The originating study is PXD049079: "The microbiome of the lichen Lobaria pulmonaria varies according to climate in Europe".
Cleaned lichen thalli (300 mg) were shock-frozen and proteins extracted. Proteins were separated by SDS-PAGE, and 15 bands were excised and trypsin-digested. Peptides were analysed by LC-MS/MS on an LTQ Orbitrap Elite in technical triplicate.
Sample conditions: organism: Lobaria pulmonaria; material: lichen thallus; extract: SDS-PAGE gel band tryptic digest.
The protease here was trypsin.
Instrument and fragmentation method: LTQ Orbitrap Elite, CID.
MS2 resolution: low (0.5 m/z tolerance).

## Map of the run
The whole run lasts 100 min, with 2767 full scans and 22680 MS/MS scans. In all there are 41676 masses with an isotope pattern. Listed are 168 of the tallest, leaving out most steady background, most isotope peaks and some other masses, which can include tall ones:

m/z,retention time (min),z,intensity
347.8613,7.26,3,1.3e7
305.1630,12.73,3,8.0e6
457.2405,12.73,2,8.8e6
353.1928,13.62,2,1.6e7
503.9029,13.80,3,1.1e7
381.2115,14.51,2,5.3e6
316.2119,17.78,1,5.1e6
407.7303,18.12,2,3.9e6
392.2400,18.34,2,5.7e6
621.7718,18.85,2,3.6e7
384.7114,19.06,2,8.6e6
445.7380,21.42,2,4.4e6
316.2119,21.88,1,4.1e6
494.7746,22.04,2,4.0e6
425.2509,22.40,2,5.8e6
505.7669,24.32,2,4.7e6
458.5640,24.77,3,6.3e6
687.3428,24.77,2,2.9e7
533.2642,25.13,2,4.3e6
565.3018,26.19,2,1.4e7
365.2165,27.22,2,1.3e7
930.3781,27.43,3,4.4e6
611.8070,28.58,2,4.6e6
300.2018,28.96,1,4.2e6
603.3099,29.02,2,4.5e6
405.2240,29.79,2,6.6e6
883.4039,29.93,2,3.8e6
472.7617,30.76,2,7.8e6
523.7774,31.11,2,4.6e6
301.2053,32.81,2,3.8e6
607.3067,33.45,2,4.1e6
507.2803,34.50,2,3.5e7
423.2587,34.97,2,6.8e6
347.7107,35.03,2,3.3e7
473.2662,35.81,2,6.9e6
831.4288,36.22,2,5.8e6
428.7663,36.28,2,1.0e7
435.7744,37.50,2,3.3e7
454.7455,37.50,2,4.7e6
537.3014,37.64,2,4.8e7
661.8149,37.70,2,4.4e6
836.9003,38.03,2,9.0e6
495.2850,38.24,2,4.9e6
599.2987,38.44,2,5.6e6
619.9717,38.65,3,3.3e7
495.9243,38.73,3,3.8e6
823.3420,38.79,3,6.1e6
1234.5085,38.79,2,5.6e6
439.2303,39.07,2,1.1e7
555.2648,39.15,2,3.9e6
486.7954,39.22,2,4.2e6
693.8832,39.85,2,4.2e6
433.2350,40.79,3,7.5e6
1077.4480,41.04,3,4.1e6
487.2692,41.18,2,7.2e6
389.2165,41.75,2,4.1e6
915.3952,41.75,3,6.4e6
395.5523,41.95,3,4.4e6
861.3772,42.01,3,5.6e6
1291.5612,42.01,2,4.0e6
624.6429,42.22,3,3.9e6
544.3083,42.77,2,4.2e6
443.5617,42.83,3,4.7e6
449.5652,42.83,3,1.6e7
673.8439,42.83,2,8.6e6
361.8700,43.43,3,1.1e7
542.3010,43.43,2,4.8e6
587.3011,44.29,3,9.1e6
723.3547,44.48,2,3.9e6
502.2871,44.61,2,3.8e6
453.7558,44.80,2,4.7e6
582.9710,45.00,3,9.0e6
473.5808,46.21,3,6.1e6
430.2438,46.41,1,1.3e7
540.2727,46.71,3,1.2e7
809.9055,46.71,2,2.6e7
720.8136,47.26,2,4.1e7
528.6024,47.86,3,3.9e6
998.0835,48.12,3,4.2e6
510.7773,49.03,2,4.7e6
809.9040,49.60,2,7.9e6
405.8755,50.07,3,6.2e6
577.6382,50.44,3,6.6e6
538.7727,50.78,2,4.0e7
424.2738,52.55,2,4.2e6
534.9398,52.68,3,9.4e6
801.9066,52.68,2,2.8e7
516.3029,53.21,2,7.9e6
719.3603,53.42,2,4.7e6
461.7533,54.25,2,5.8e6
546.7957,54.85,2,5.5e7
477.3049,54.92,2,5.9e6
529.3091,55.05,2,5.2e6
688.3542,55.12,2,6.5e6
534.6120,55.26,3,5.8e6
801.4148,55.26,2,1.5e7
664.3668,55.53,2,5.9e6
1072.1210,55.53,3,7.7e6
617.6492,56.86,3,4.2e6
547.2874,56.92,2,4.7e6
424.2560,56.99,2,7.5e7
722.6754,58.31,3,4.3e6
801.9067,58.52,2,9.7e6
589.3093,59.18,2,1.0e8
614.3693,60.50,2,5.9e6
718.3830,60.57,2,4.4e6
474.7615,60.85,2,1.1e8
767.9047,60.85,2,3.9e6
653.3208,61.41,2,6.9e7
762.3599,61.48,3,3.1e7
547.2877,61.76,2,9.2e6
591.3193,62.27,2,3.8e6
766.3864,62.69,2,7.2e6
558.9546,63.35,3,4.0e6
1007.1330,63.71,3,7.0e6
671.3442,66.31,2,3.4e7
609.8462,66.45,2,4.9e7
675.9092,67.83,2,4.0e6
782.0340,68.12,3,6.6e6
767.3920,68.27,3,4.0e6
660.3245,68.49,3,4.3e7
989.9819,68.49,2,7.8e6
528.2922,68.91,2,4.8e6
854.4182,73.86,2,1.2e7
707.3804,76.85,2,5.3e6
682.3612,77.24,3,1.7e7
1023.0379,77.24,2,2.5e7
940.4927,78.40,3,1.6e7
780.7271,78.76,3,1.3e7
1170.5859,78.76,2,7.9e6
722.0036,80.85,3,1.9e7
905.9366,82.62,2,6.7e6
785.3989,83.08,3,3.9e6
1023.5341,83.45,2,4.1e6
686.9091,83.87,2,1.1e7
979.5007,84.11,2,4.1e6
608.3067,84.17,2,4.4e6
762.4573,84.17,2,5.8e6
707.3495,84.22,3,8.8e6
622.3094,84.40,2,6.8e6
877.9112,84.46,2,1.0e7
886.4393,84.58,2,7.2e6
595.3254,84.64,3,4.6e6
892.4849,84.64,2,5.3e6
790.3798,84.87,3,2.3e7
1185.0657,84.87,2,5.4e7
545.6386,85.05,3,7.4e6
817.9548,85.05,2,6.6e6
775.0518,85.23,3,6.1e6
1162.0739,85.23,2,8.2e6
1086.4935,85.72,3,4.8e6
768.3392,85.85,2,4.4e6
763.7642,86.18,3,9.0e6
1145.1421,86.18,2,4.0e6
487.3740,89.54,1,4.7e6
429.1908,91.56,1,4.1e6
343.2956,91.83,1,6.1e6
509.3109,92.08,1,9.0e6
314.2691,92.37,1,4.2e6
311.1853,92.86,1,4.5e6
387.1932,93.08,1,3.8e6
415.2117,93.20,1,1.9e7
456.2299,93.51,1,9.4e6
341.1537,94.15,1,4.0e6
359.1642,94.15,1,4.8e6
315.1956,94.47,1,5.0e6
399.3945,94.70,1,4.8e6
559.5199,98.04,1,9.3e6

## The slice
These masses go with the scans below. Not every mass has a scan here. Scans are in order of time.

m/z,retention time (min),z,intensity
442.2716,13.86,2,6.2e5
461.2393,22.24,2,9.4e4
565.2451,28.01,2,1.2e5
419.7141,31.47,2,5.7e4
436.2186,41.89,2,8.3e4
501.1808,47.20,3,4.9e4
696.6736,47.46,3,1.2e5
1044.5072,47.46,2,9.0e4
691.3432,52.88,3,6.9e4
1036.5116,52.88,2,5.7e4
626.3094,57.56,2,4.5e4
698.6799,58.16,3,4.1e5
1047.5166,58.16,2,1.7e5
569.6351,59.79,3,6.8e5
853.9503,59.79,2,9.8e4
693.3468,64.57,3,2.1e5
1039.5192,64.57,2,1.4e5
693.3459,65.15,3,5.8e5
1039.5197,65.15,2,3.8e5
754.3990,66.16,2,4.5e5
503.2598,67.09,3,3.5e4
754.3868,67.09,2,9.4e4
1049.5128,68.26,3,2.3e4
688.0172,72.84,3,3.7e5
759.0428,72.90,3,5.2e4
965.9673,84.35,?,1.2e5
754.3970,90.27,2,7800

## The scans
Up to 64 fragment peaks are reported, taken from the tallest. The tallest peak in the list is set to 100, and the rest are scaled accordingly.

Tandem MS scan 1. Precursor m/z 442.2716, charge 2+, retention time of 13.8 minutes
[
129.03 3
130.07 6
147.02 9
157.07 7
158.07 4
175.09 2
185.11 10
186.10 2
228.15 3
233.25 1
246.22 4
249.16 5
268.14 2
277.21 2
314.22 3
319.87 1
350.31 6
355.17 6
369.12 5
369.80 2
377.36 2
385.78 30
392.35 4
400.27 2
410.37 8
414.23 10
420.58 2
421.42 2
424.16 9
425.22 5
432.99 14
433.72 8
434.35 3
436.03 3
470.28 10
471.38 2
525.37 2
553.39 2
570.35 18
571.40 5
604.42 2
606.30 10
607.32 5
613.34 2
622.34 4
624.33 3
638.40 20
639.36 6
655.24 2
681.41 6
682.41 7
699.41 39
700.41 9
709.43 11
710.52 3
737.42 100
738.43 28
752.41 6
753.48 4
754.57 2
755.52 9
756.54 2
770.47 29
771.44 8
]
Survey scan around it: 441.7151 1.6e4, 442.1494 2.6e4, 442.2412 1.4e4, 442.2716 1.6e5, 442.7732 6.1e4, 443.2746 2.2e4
Assigned peaks: b7 737.42; y6 699.41; y7^2+ 385.78; y7 770.47; b7 13C 738.43; b6 638.40; y5 570.35; a7 709.43; b2 185.11; y4 414.23; b4 470.28; y1 147.02; y6 13C 700.41; y7 13C 771.44; a2 157.07; y6-NH3 682.41; y6^2+ 350.31; y6-H2O 681.41; b6 13C 639.36; y1-NH3 130.07; y7-H2O 752.41; y5 13C 571.40; y2 246.22; y1-H2O 129.03; b3 314.22; y2-H2O 228.15; b4 13C 471.38
Candidate sequences:
1. IAERPAVK, probability 85%

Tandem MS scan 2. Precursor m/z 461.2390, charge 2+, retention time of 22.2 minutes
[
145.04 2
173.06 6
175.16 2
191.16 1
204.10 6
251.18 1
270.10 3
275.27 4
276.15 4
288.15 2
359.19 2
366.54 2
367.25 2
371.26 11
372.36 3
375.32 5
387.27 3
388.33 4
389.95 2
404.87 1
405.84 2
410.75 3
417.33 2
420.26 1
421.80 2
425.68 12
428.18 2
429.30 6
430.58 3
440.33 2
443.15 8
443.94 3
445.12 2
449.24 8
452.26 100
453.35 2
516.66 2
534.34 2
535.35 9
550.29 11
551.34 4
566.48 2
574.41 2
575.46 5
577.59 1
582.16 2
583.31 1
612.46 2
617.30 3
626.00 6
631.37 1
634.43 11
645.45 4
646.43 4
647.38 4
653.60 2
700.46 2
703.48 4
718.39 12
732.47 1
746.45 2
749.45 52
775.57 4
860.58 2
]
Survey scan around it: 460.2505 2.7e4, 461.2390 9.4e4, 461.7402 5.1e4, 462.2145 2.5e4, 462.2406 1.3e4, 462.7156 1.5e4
Assigned peaks: prec-H2O^2+ 452.26; y7 749.45; b7 718.39; y8^2+ 425.68; y4-NH3 371.26; y6 634.43; y5 535.35; y2 204.10; b2 173.06; y7^2+ 375.32; b8 775.57; b6 647.38; y3 275.27; y4 388.33; b3-H2O 270.10; b4 387.27; y6-NH3 617.30; y4-NH3 13C 372.36; b3 288.15; b5 534.34; b7-H2O 700.46
Candidate sequences:
1. ATDVM(+15.99)IAGK, probability 98%

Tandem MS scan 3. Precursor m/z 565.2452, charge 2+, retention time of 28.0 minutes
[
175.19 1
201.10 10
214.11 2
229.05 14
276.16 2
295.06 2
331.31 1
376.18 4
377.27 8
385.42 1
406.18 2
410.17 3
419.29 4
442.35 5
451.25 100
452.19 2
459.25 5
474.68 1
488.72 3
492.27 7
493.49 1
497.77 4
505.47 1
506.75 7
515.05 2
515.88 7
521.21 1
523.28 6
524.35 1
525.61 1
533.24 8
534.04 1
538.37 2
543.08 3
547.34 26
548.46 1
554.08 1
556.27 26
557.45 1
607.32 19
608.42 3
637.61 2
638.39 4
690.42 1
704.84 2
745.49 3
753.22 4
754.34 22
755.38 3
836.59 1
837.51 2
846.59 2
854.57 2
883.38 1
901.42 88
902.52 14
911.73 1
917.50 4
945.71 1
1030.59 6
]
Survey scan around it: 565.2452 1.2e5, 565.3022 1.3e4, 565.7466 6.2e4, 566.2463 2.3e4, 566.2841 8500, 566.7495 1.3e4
Assigned peaks: y7^2+ 451.25; y7 901.42; prec-H2O^2+ 556.27; y6 754.34; y5 607.32; b2 229.05; y7 13C 902.52; a2 201.10; y3 377.27; y4 492.27; y8^2+ 515.88; y8-H2O^2+ 506.75; y8 1030.59; b4 523.28; b6 753.22; b5 638.39; b3 376.18; y6 13C 755.38; y5 13C 608.42; y2 276.16; b4 13C 524.35; y1 175.19
Candidate sequences:
1. VEFM(+15.99)DDTTR, probability 99%

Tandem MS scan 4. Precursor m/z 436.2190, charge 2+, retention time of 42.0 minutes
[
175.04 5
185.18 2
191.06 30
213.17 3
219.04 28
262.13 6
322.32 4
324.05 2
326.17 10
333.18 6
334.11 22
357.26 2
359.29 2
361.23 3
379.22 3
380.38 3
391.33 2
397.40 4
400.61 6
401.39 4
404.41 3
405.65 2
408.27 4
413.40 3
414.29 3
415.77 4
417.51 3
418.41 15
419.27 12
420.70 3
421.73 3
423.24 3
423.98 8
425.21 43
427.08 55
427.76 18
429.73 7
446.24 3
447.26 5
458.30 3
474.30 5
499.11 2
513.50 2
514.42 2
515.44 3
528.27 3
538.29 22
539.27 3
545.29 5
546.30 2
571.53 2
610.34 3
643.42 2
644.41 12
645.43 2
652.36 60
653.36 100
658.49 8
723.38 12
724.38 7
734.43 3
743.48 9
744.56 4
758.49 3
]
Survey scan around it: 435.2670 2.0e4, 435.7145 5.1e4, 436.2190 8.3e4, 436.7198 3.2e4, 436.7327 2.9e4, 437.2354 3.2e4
Assigned peaks: y5 653.36; prec-H2O^2+ 427.08; y3 425.21; a2 191.06; b2 219.04; y4 538.29; b3 334.11; y2 262.13; b4 447.26; y1 175.04; b5 610.34; y4 13C 539.27
Candidate sequences:
1. AFDIYSR, probability 90%

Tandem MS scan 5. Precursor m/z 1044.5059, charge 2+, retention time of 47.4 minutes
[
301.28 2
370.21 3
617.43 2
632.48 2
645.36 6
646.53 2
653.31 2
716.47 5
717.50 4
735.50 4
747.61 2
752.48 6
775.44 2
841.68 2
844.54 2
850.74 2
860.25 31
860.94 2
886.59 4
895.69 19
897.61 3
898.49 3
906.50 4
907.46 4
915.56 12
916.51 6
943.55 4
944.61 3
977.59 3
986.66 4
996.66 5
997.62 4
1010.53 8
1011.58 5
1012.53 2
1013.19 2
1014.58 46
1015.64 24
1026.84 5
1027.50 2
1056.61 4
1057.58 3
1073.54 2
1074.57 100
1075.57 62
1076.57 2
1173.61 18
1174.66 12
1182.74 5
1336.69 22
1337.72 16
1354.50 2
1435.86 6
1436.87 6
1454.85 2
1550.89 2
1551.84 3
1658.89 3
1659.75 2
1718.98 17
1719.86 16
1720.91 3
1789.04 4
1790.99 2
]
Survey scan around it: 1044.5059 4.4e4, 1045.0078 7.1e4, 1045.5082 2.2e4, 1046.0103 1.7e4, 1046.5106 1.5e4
Assigned peaks: y11 1074.57; y11 13C 1075.57; b11 1014.58; y17^2+ 860.25; b11 13C 1015.64; b15-NH3 1336.69; y18^2+ 895.69; y17 1718.98; b15-NH3 13C 1337.72; y17 13C 1719.86; b16-H2O 1436.87; b11-H2O 996.66; b13 1182.74; y9 906.50; a11 986.66; y7 735.50; y11-H2O 1056.61; b11-H2O 13C 997.62; b5 370.21; b18 1658.89; y10 977.59; y6-NH3 617.43; b16 1454.85; y3 301.28; b18 13C 1659.75
Candidate sequences:
1. AGAVAPGDVYIPAGNTGM(+15.99)EPGK, probability 90%

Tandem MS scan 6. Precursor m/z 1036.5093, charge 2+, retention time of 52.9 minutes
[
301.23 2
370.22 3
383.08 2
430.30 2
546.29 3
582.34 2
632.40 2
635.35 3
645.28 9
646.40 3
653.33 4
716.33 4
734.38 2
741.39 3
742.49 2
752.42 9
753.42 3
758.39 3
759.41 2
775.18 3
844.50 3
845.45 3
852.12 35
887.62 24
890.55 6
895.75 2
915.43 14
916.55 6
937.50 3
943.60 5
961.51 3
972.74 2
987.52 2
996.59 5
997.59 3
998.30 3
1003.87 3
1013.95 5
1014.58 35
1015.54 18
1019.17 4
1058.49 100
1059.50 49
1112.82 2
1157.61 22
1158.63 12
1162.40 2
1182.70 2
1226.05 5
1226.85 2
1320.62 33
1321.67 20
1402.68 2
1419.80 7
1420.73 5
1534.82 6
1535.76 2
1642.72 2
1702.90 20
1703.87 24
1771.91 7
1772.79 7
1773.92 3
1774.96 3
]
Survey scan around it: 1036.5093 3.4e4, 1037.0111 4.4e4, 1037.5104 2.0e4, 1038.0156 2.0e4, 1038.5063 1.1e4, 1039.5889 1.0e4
Compared with scan 5, this peptide measures about 15.99 Da lighter. The peaks in common include scan 5's b5, b11, b13 and y3. Shifted by that mass: that scan's b18 to 1642.72, y9 to 890.55, y10 to 961.51, y11 to 1058.49, y17 to 1702.90.
Assigned peaks: y11 1058.49; y11 13C 1059.50; b11 1014.58; y17^2+ 852.12; y18^2+ 887.62; y17 13C 1703.87; y17 1702.90; b11 13C 1015.54; b19 13C 1772.79; b19 1771.91; y9 890.55; b11-H2O 996.59; y10-H2O 943.60; b5 370.22; y15^2+ 775.18; y10 961.51; b18 1642.72; y4 430.30; y20^2+ 972.74; y3 301.23; b13 1182.70
Candidate sequences:
1. AGAVAPGDVYIPAGNTGMEPGK, probability 90%

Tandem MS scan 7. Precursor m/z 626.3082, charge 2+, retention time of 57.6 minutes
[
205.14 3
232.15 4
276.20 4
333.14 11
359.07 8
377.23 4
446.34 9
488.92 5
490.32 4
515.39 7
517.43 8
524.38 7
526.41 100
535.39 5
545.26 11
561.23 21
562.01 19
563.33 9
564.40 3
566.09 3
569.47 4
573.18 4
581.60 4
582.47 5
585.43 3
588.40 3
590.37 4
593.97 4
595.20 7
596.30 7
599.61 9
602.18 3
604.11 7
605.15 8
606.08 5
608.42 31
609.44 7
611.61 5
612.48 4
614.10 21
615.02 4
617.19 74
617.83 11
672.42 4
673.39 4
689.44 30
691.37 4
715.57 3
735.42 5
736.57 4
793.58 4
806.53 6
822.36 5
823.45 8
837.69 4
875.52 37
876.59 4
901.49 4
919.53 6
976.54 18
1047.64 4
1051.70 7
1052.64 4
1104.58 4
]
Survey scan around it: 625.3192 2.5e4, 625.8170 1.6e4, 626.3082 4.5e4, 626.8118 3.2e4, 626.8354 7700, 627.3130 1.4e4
Assigned peaks: prec-H2O^2+ 617.19; y7 875.52; y6 689.44; y5 561.23; y8 976.54; y3 333.14; b5-H2O 545.26; b5 563.33; y4 446.34; y9^2+ 524.38; b7 806.53; b8 919.53; y8^2+ 488.92; b6-H2O 673.39; y7 13C 876.59; b6 691.37; y10 1104.58; y6-NH3 672.42; y9 1047.64; y2 232.15; b8-H2O 901.49; b3 276.20; b4 377.23; b5 13C 564.40; b2 205.14
Candidate sequences:
1. FGATWQDITGR, probability 99%

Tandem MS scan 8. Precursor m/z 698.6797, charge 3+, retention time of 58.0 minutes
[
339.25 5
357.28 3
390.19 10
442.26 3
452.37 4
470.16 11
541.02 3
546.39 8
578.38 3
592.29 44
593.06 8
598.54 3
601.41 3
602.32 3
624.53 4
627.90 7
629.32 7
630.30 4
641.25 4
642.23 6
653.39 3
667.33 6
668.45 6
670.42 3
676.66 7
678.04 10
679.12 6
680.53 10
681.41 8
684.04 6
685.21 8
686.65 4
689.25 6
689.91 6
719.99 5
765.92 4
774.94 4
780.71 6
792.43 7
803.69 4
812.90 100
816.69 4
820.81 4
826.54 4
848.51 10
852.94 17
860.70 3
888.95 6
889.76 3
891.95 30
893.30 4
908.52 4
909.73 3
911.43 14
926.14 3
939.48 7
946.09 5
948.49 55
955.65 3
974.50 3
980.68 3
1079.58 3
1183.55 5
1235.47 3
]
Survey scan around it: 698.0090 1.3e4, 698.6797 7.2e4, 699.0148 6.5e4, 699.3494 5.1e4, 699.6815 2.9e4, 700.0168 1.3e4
Assigned peaks: y15^2+ 812.90; y18^2+ 948.49; y10^2+ 592.29; y17^2+ 891.95; b17^2+ 852.94; b10 911.43; b5 or y8^2+ 470.16; y16^2+ 848.51; y3 390.19; y12^2+ 685.21; y5 546.39; y7 792.43; y8 939.48; y11^2+ 627.90; y10 1183.55; b15^2+ 774.94; b12^2+ 578.38; b19^2+ 974.50
Candidate sequences:
1. VVISAPSADAPM(+15.99)FVM(+15.99)GVNEK, probability 99%

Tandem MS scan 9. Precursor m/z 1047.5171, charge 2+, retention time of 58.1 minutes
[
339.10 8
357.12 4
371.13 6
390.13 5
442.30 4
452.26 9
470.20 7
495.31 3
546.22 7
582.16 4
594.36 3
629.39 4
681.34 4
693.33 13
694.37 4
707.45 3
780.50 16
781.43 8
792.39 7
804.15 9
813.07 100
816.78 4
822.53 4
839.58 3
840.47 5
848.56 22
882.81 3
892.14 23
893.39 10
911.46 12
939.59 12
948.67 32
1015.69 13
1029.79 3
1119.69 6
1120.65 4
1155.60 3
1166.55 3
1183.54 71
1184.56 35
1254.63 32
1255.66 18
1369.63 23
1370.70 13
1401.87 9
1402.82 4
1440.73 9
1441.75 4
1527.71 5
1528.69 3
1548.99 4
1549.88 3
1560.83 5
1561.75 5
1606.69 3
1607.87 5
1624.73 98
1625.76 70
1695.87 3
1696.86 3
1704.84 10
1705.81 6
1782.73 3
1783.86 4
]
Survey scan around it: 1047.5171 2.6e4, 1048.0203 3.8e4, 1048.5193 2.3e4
The same neutral mass as scan 8, in a different charge state and at about the same time. Recurring here: scan 8's y3, y5, y7, y10, y15^2+, y16^2+, y17^2+ and y18^2+.
Assigned peaks: y15^2+ 813.07; y15 1624.73; y10 1183.54; y15 13C 1625.76; y10 13C 1184.56; y11 1254.63; y18^2+ 948.67; y17^2+ 892.14; y12 1369.63; y16^2+ 848.56; y11 13C 1255.66; y6 693.33; y12 13C 1370.70; b10 911.46; y8 or y18-H2O^2+ 939.59; b17 1704.84; y15-H2O^2+ 804.15; y13 1440.73; b14 1401.87; b5-H2O 452.26; y5 546.22; y7 792.39; b5 470.20; b17 13C 1705.81; b9 840.47; y14 1527.71; y3 390.13; y6 13C 694.37; y13 13C 1441.75; b14 13C 1402.82; b9-H2O 822.53; y17 13C 1783.86; a5 442.30; y15-H2O 1606.69; y16 13C 1696.86; y14 13C 1528.69; y17 1782.73; y16 1695.87; b8-H2O 707.45; b12 1155.60; y10-NH3 1166.55
Candidate sequences:
1. VVISAPSADAPM(+15.99)FVM(+15.99)GVNEK, probability 98%

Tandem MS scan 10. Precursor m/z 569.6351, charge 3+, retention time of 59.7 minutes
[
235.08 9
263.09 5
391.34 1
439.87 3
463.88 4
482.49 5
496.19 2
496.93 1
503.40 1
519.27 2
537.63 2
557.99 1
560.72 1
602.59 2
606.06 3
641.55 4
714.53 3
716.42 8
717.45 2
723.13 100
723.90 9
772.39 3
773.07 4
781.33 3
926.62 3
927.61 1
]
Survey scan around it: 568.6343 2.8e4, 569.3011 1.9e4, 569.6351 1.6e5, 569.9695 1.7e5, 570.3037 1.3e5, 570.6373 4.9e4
Assigned peaks: y12^2+ 723.13; a2 235.08; b2 263.09; y12^3+ 482.49; y11^2+ 641.55; y8^2+ 463.88; y10^2+ 606.06; b7^2+ 439.87; y8 926.62; b6 781.33; y8 13C 927.61
Candidate sequences:
1. YVYAHFPINVNLEK, probability 50%
2. YVYAHFPINVNIEK, probability 50%
These differ only by I and L, which have the same mass.

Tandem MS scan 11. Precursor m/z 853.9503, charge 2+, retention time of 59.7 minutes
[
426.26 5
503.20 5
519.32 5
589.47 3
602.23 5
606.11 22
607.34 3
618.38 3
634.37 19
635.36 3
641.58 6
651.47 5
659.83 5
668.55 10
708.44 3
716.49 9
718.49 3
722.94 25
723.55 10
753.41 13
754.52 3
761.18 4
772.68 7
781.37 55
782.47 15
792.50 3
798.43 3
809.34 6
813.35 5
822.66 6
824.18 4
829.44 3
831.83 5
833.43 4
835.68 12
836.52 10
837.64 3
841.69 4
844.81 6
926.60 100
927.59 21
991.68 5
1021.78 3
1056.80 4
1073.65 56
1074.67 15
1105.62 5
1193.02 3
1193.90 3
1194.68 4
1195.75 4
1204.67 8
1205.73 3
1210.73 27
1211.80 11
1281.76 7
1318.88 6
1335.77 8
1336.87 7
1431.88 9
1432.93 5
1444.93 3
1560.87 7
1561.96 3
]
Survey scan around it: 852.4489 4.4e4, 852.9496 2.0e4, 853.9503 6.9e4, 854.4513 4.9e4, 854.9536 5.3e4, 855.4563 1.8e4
Assigned peaks: y8 926.60; y9 1073.65; b6 781.37; y10 1210.73; y12^2+ 722.94; y10^2+ 606.11; y8 13C 927.59; b5 634.37; y9 13C 1074.67; b6 13C 782.47; a6 753.41; y10 13C 1211.80; b12 1431.88; y6 716.49; b10 1204.67; y11 1281.76; b13 1560.87; y11^2+ 641.58; b8 991.68; b12 13C 1432.93; y4 503.20; b3 426.26; b9 1105.62; b13 13C 1561.96; y12 1444.93; b5 13C 635.36; b10 13C 1205.73
Candidate sequences:
1. YVYAHFPINVNLEK, probability 50%
2. YVYAHFPINVNIEK, probability 50%
These differ only by I and L, which have the same mass.

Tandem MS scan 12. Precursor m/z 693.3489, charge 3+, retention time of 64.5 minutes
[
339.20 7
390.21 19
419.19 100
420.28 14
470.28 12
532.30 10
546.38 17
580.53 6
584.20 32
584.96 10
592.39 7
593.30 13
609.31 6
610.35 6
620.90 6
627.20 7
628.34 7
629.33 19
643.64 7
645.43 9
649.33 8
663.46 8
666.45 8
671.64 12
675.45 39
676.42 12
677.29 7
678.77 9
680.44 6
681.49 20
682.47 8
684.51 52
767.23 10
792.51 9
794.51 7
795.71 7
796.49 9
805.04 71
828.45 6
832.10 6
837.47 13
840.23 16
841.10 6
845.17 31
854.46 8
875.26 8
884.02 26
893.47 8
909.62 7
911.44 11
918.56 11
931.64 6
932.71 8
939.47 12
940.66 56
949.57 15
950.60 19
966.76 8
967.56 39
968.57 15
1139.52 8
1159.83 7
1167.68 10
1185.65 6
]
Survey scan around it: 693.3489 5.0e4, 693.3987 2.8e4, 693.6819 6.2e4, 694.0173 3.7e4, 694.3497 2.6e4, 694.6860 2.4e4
Against scan 8, the neutral mass is about 15.99 Da lighter. Recurring here: scan 8's b10, y3, y5, y7 and y8. Moved by the same mass, divided by the ion's charge: scan 8's b15^2+ to 767.23, b17^2+ to 845.17, b19^2+ to 966.76, y10 to 1167.68, y10^2+ to 584.20.
Assigned peaks: y15^2+ 805.04; y18^2+ 940.66; b14-H2O^2+ 684.51; y10^2+ 584.20; b17^2+ 845.17; y17^2+ 884.02; y3 390.21; y5 546.38; b5 470.28; y8 939.47; b10 911.44; y10 1167.68; b15^2+ 767.23; y7 792.51; b19^2+ 966.76; b12 1139.52; y18-H2O^2+ 931.64
Candidate sequences:
1. VVISAPSADAPMFVM(+15.99)GVNEK, probability 98%

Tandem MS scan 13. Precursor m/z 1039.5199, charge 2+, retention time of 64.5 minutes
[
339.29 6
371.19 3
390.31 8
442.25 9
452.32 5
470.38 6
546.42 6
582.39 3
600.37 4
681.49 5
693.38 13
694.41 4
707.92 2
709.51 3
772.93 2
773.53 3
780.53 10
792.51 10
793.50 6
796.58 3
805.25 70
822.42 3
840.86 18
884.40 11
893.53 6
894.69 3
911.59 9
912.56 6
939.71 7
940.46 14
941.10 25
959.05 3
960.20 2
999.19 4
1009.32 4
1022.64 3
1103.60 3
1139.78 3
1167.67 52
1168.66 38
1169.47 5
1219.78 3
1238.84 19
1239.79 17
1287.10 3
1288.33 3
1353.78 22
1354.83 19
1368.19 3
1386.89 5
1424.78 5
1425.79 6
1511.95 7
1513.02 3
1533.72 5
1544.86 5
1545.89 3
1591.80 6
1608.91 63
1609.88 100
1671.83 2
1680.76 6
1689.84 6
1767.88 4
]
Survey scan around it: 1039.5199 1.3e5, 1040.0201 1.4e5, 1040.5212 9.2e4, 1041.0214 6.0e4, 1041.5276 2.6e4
The same neutral mass as scan 12, at another charge and at about the same time. The peaks in common include that scan's y3, y5, y7, y8, y10, y15^2+, y17^2+ and y18^2+.
Assigned peaks: y15^2+ 805.25; y15 1608.91; y10 1167.67; y10 13C 1168.66; y12 1353.78; y12 13C 1354.83; y11 1238.84; y16^2+ 840.86; y11 13C 1239.79; y18^2+ 940.46; y6 693.38; y17^2+ 884.40; y7 792.51; b10 911.59; y3 390.31; y14 1511.95; y8 939.71; y15-NH3 1591.80; b10-H2O 893.53; b10 13C 912.56; y13 13C 1425.79; y7 13C 793.50; b5 470.38; y5 546.42; y13 1424.78; b5-H2O 452.32; y6 13C 694.41; b10-H2O 13C 894.69; y14 13C 1513.02; b12 1139.78
Candidate sequences:
1. VVISAPSADAPMFVM(+15.99)GVNEK, probability 99%

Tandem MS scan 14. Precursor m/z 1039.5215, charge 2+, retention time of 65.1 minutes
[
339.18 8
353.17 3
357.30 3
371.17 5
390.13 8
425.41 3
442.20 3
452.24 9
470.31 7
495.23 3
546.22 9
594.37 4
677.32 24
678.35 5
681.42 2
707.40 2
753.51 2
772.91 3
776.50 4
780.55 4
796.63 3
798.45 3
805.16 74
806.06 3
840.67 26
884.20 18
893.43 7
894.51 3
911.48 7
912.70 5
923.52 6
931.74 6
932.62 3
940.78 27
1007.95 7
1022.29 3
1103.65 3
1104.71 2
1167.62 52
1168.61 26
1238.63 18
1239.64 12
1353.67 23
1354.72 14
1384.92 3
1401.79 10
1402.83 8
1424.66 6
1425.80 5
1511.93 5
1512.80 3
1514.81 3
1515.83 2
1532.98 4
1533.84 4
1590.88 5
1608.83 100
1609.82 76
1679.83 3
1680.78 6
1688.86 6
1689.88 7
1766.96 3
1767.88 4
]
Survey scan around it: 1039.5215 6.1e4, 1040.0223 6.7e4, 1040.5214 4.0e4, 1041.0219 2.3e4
Same precursor as scan 13. A modification may sit on another residue here, which would move the fragments between the two sites. Shared peaks include that scan's y10, y11, y12, y13, y15, y15^2+, y17^2+ and y18^2+.
Assigned peaks: y15 1608.83; y15 13C 1609.82; y15^2+ 805.16; y10 1167.62; y18^2+ 940.78; y10 13C 1168.61; y16^2+ or b9 840.67; y6 677.32; y12 1353.67; y11 1238.63; y17^2+ 884.20; y12 13C 1354.72; y11 13C 1239.64; b14 1401.79; y5 546.22; b5-H2O 452.24; y3 390.13; b14 13C 1402.83; b17 13C 1689.88; b10 911.48; b10-H2O 893.43; b5 470.31; y8 923.52; y13 1424.66; b17 1688.86; y6 13C 678.35; y15-H2O 1590.88; y13 13C 1425.80; y7 776.50; y16 1679.83; y17 1766.96; b15-H2O 1514.81; b8-H2O 707.40; b15-H2O 13C 1515.83
Candidate sequences:
1. VVISAPSADAPM(+15.99)FVMGVNEK, probability 99%

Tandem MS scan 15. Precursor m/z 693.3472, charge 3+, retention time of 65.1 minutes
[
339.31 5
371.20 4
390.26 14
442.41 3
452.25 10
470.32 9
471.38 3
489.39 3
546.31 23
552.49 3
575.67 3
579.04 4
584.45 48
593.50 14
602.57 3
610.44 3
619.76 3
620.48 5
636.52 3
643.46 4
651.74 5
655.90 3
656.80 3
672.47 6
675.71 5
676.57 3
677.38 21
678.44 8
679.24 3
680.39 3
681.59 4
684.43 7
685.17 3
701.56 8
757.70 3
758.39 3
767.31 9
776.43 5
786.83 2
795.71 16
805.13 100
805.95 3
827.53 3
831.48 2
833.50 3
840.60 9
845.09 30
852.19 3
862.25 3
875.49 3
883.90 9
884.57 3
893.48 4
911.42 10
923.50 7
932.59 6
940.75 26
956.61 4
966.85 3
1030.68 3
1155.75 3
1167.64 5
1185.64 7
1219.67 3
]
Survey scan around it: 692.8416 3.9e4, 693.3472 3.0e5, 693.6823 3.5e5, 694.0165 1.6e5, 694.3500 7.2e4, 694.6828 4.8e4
The same precursor as scan 12. A modification may sit on another residue here, which would move the fragments between the two sites. The peaks in common include scan 12's b17^2+, y3, y5, y10, y10^2+, y15^2+, y17^2+ and y18^2+.
Assigned peaks: y15^2+ 805.13; y10^2+ 584.45; b17^2+ 845.09; y18^2+ 940.75; y5 546.31; y6 677.38; b16^2+ 795.71; y3 390.26; b5-H2O 452.25; b10 911.42; b5 470.32; y16^2+ or b9 840.60; y17^2+ 883.90; b15^2+ 767.31; y6 13C 678.44; y8 923.50; y7 776.43; y10 1167.64; y4 489.39; b12 1155.75
Candidate sequences:
1. VVISAPSADAPM(+15.99)FVMGVNEK, probability 98%

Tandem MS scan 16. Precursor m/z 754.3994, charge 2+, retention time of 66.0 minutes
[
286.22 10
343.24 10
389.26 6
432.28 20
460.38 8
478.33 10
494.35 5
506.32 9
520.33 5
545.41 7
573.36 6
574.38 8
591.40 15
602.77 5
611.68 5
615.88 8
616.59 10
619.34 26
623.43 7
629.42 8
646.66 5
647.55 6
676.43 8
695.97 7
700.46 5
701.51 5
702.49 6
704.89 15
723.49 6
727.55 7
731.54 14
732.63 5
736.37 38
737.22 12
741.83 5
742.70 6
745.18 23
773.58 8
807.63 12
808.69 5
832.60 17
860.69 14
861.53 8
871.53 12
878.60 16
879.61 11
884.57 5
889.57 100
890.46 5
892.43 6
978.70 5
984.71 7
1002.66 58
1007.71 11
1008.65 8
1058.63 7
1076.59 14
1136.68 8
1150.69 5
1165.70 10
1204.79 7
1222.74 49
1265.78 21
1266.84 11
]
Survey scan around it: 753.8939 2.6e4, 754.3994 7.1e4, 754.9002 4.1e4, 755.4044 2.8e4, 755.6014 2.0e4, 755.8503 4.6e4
Assigned peaks: a5 619.34; prec-H2O^2+ 745.18; y11 1265.78; y8 860.69; y9 1007.71; y11 13C 1266.84; a3 343.24; y9 13C 1008.65; b5-H2O 629.42; y7 773.58; y8 13C 861.53; y4 460.38; y10 1136.68; y5 573.36; b5 647.55; y6 702.49; y3 389.26
Candidate sequences:
1. LQEEFSAELATLR selected as M+1, probability 90%

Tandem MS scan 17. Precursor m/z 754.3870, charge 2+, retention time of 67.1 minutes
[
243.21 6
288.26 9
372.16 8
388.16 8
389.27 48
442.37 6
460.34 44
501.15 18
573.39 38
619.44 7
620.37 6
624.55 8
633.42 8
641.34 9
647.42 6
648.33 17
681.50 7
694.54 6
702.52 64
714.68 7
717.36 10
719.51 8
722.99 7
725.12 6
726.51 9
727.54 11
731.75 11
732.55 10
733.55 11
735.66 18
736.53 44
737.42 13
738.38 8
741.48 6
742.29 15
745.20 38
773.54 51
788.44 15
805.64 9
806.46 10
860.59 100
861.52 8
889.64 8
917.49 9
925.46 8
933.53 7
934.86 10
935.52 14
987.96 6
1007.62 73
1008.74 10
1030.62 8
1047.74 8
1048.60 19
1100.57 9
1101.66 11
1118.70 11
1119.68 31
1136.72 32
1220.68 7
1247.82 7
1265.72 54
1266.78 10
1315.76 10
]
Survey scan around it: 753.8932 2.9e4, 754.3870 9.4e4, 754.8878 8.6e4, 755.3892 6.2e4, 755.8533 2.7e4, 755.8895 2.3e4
Assigned peaks: y8 860.59; y9 1007.62; y6 702.52; y11 1265.72; y7 773.54; y3 389.27; y4 460.34; y5 573.39; prec-H2O^2+ 745.20; y10 1136.72; b10 1119.68; b9 1048.60; b4 501.15; b5 648.33; b7-H2O 788.44; b8 935.52; b10-H2O 1101.66; y10-H2O 1118.70; y11 13C 1266.78; b7 806.46; b6-H2O 717.36; b12-H2O 1315.76; y9 13C 1008.74; y2 288.26; b8-H2O 917.49; y11-H2O^2+ 624.55; b9-H2O 1030.62; y11^2+ 633.42; b3 372.16; y8 13C 861.52; y11-H2O 1247.82; b11 1220.68; b2 243.21; y4-H2O 442.37
Candidate sequences:
1. LQ(+0.98)EEFSAELATLR, probability 95%

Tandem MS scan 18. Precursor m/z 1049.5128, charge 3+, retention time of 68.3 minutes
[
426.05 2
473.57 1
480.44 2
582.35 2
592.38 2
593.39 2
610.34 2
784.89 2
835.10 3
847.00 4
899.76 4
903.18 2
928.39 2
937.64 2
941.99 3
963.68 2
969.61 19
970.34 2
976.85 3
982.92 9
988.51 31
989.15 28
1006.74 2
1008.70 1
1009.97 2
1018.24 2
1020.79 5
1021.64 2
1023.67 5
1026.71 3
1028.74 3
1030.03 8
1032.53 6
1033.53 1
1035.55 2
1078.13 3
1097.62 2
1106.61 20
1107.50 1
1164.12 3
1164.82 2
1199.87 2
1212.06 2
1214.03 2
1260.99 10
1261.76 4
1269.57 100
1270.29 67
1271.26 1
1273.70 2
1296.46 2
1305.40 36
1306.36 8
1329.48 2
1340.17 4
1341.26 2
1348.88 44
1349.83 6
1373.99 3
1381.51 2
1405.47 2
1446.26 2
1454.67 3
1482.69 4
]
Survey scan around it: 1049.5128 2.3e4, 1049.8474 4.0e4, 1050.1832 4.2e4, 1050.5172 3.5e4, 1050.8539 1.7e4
Assigned peaks: none
Candidate sequences: not identified

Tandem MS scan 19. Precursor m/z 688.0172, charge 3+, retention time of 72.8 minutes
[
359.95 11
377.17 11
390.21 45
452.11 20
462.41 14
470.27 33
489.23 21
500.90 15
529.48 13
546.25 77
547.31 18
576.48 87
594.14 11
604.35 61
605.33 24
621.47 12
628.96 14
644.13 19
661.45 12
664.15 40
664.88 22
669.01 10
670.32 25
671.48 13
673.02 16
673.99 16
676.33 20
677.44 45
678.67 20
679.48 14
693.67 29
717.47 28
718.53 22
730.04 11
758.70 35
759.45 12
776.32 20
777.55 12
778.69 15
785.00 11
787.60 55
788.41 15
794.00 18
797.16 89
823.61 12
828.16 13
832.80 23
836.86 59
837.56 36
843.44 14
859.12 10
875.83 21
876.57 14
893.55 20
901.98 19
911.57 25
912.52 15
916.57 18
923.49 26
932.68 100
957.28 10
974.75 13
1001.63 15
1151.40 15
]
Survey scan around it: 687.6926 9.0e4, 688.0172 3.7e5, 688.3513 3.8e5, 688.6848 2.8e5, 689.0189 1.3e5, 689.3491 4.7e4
Against scan 15, the neutral mass is about 15.99 Da lighter. Recurring here: that scan's b5, b10, y3, y4, y5, y6, y7 and y8. Shifted by that mass, divided by the ion's charge: that scan's b16^2+ to 787.60, b17^2+ to 836.86, y10^2+ to 576.48, y15^2+ to 797.16, y17^2+ to 875.83.
Assigned peaks: y18^2+ 932.68; y15^2+ 797.16; y10^2+ 576.48; y5 546.25; b17^2+ 836.86; b16^2+ 787.60; y3 390.21; y6 677.44; b15^2+ 758.70; b5 470.27; y8 923.49; b10 911.57; y17^2+ 875.83; y4 489.23; y7 776.32; b13^2+ 644.13; y5 13C 547.31; b10 13C 912.52; y8^2+ 462.41
Candidate sequences:
1. VVISAPSADAPMFVMGVNEK, probability 99%

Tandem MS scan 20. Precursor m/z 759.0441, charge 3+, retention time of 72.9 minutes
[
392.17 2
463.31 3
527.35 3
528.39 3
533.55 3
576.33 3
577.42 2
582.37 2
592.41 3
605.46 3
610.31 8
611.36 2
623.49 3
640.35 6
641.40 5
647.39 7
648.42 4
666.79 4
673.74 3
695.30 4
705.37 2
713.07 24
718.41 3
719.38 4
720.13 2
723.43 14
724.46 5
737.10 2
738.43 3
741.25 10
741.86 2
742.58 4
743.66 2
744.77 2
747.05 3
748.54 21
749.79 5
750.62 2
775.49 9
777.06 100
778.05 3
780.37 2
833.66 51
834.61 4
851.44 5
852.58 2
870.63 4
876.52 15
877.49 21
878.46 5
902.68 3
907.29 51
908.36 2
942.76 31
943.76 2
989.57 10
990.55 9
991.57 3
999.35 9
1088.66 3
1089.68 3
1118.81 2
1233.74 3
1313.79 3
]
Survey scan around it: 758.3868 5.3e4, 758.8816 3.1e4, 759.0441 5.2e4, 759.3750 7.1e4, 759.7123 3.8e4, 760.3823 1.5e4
Assigned peaks: y15^2+ 777.06; y17^2+ or y8 907.29; y16^2+ 833.66; y18^2+ 942.76; y13^2+ 713.07; y14^2+ 748.54; b6 723.43; y19^2+ 999.35; b5 610.31; b8 851.44; b6 13C 724.46; y6 719.38; y10^2+ 533.55; b4 463.31; b8 13C 852.58; b3 392.17; b7 780.37; b5 13C 611.36
Candidate sequences:
1. YDIAFIGAPFDTGTSYRPGAR, probability 99%

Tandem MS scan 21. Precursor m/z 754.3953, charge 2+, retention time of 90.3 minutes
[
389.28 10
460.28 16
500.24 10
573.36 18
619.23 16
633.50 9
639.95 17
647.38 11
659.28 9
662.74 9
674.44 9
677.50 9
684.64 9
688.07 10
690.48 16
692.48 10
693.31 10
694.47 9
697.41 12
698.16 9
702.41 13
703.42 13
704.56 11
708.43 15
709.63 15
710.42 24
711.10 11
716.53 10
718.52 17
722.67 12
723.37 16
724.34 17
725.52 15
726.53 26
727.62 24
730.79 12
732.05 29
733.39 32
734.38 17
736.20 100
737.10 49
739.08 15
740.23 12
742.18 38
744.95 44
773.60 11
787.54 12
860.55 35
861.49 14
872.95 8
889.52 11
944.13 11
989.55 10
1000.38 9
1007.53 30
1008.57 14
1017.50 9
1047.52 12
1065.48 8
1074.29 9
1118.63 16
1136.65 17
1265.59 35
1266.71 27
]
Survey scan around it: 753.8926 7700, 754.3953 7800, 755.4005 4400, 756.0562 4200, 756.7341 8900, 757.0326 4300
Assigned peaks: prec-H2O^2+ 744.95; y11 1265.59; y8 860.55; y9 1007.53; y11 13C 1266.71; y5 573.36; y10 1136.65; y4 460.28; b10 or y10-H2O 1118.63; a5 619.23; y8 13C 861.49; y9 13C 1008.57; y6 702.41; b9 1047.52; y12^2+ 697.41; y7 773.60; b5 647.38; b4 500.24; y9-H2O 989.55; y3 389.28; y11^2+ 633.50
Candidate sequences:
1. LQEEFSAELATLR selected as M+1, probability 99%

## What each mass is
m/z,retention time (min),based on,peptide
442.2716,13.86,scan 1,IAERPAVK
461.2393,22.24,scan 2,ATDVM(+15.99)IAGK
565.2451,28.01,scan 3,VEFM(+15.99)DDTTR
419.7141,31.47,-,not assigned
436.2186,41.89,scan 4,AFDIYSR
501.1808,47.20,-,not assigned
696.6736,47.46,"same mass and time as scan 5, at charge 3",AGAVAPGDVYIPAGNTGM(+15.99)EPGK
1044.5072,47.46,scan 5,AGAVAPGDVYIPAGNTGM(+15.99)EPGK
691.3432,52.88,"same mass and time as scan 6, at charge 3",AGAVAPGDVYIPAGNTGMEPGK
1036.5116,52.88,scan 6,AGAVAPGDVYIPAGNTGMEPGK
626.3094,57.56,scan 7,FGATWQDITGR
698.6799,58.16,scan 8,VVISAPSADAPM(+15.99)FVM(+15.99)GVNEK
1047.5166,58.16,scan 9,VVISAPSADAPM(+15.99)FVM(+15.99)GVNEK
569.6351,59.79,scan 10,YVYAHFPINVNLEK (I or L uncertain)
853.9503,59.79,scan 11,YVYAHFPINVNLEK (I or L uncertain)
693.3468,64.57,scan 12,VVISAPSADAPMFVM(+15.99)GVNEK
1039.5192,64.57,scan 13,VVISAPSADAPMFVM(+15.99)GVNEK
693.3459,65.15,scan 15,VVISAPSADAPM(+15.99)FVMGVNEK
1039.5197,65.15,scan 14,VVISAPSADAPM(+15.99)FVMGVNEK
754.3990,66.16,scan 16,LQEEFSAELATLR selected as M+1
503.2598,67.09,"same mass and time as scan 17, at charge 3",LQ(+0.98)EEFSAELATLR
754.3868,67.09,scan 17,LQ(+0.98)EEFSAELATLR
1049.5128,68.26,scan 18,not assigned
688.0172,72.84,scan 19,VVISAPSADAPMFVMGVNEK
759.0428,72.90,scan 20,YDIAFIGAPFDTGTSYRPGAR
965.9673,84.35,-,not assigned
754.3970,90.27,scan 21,LQEEFSAELATLR selected as M+1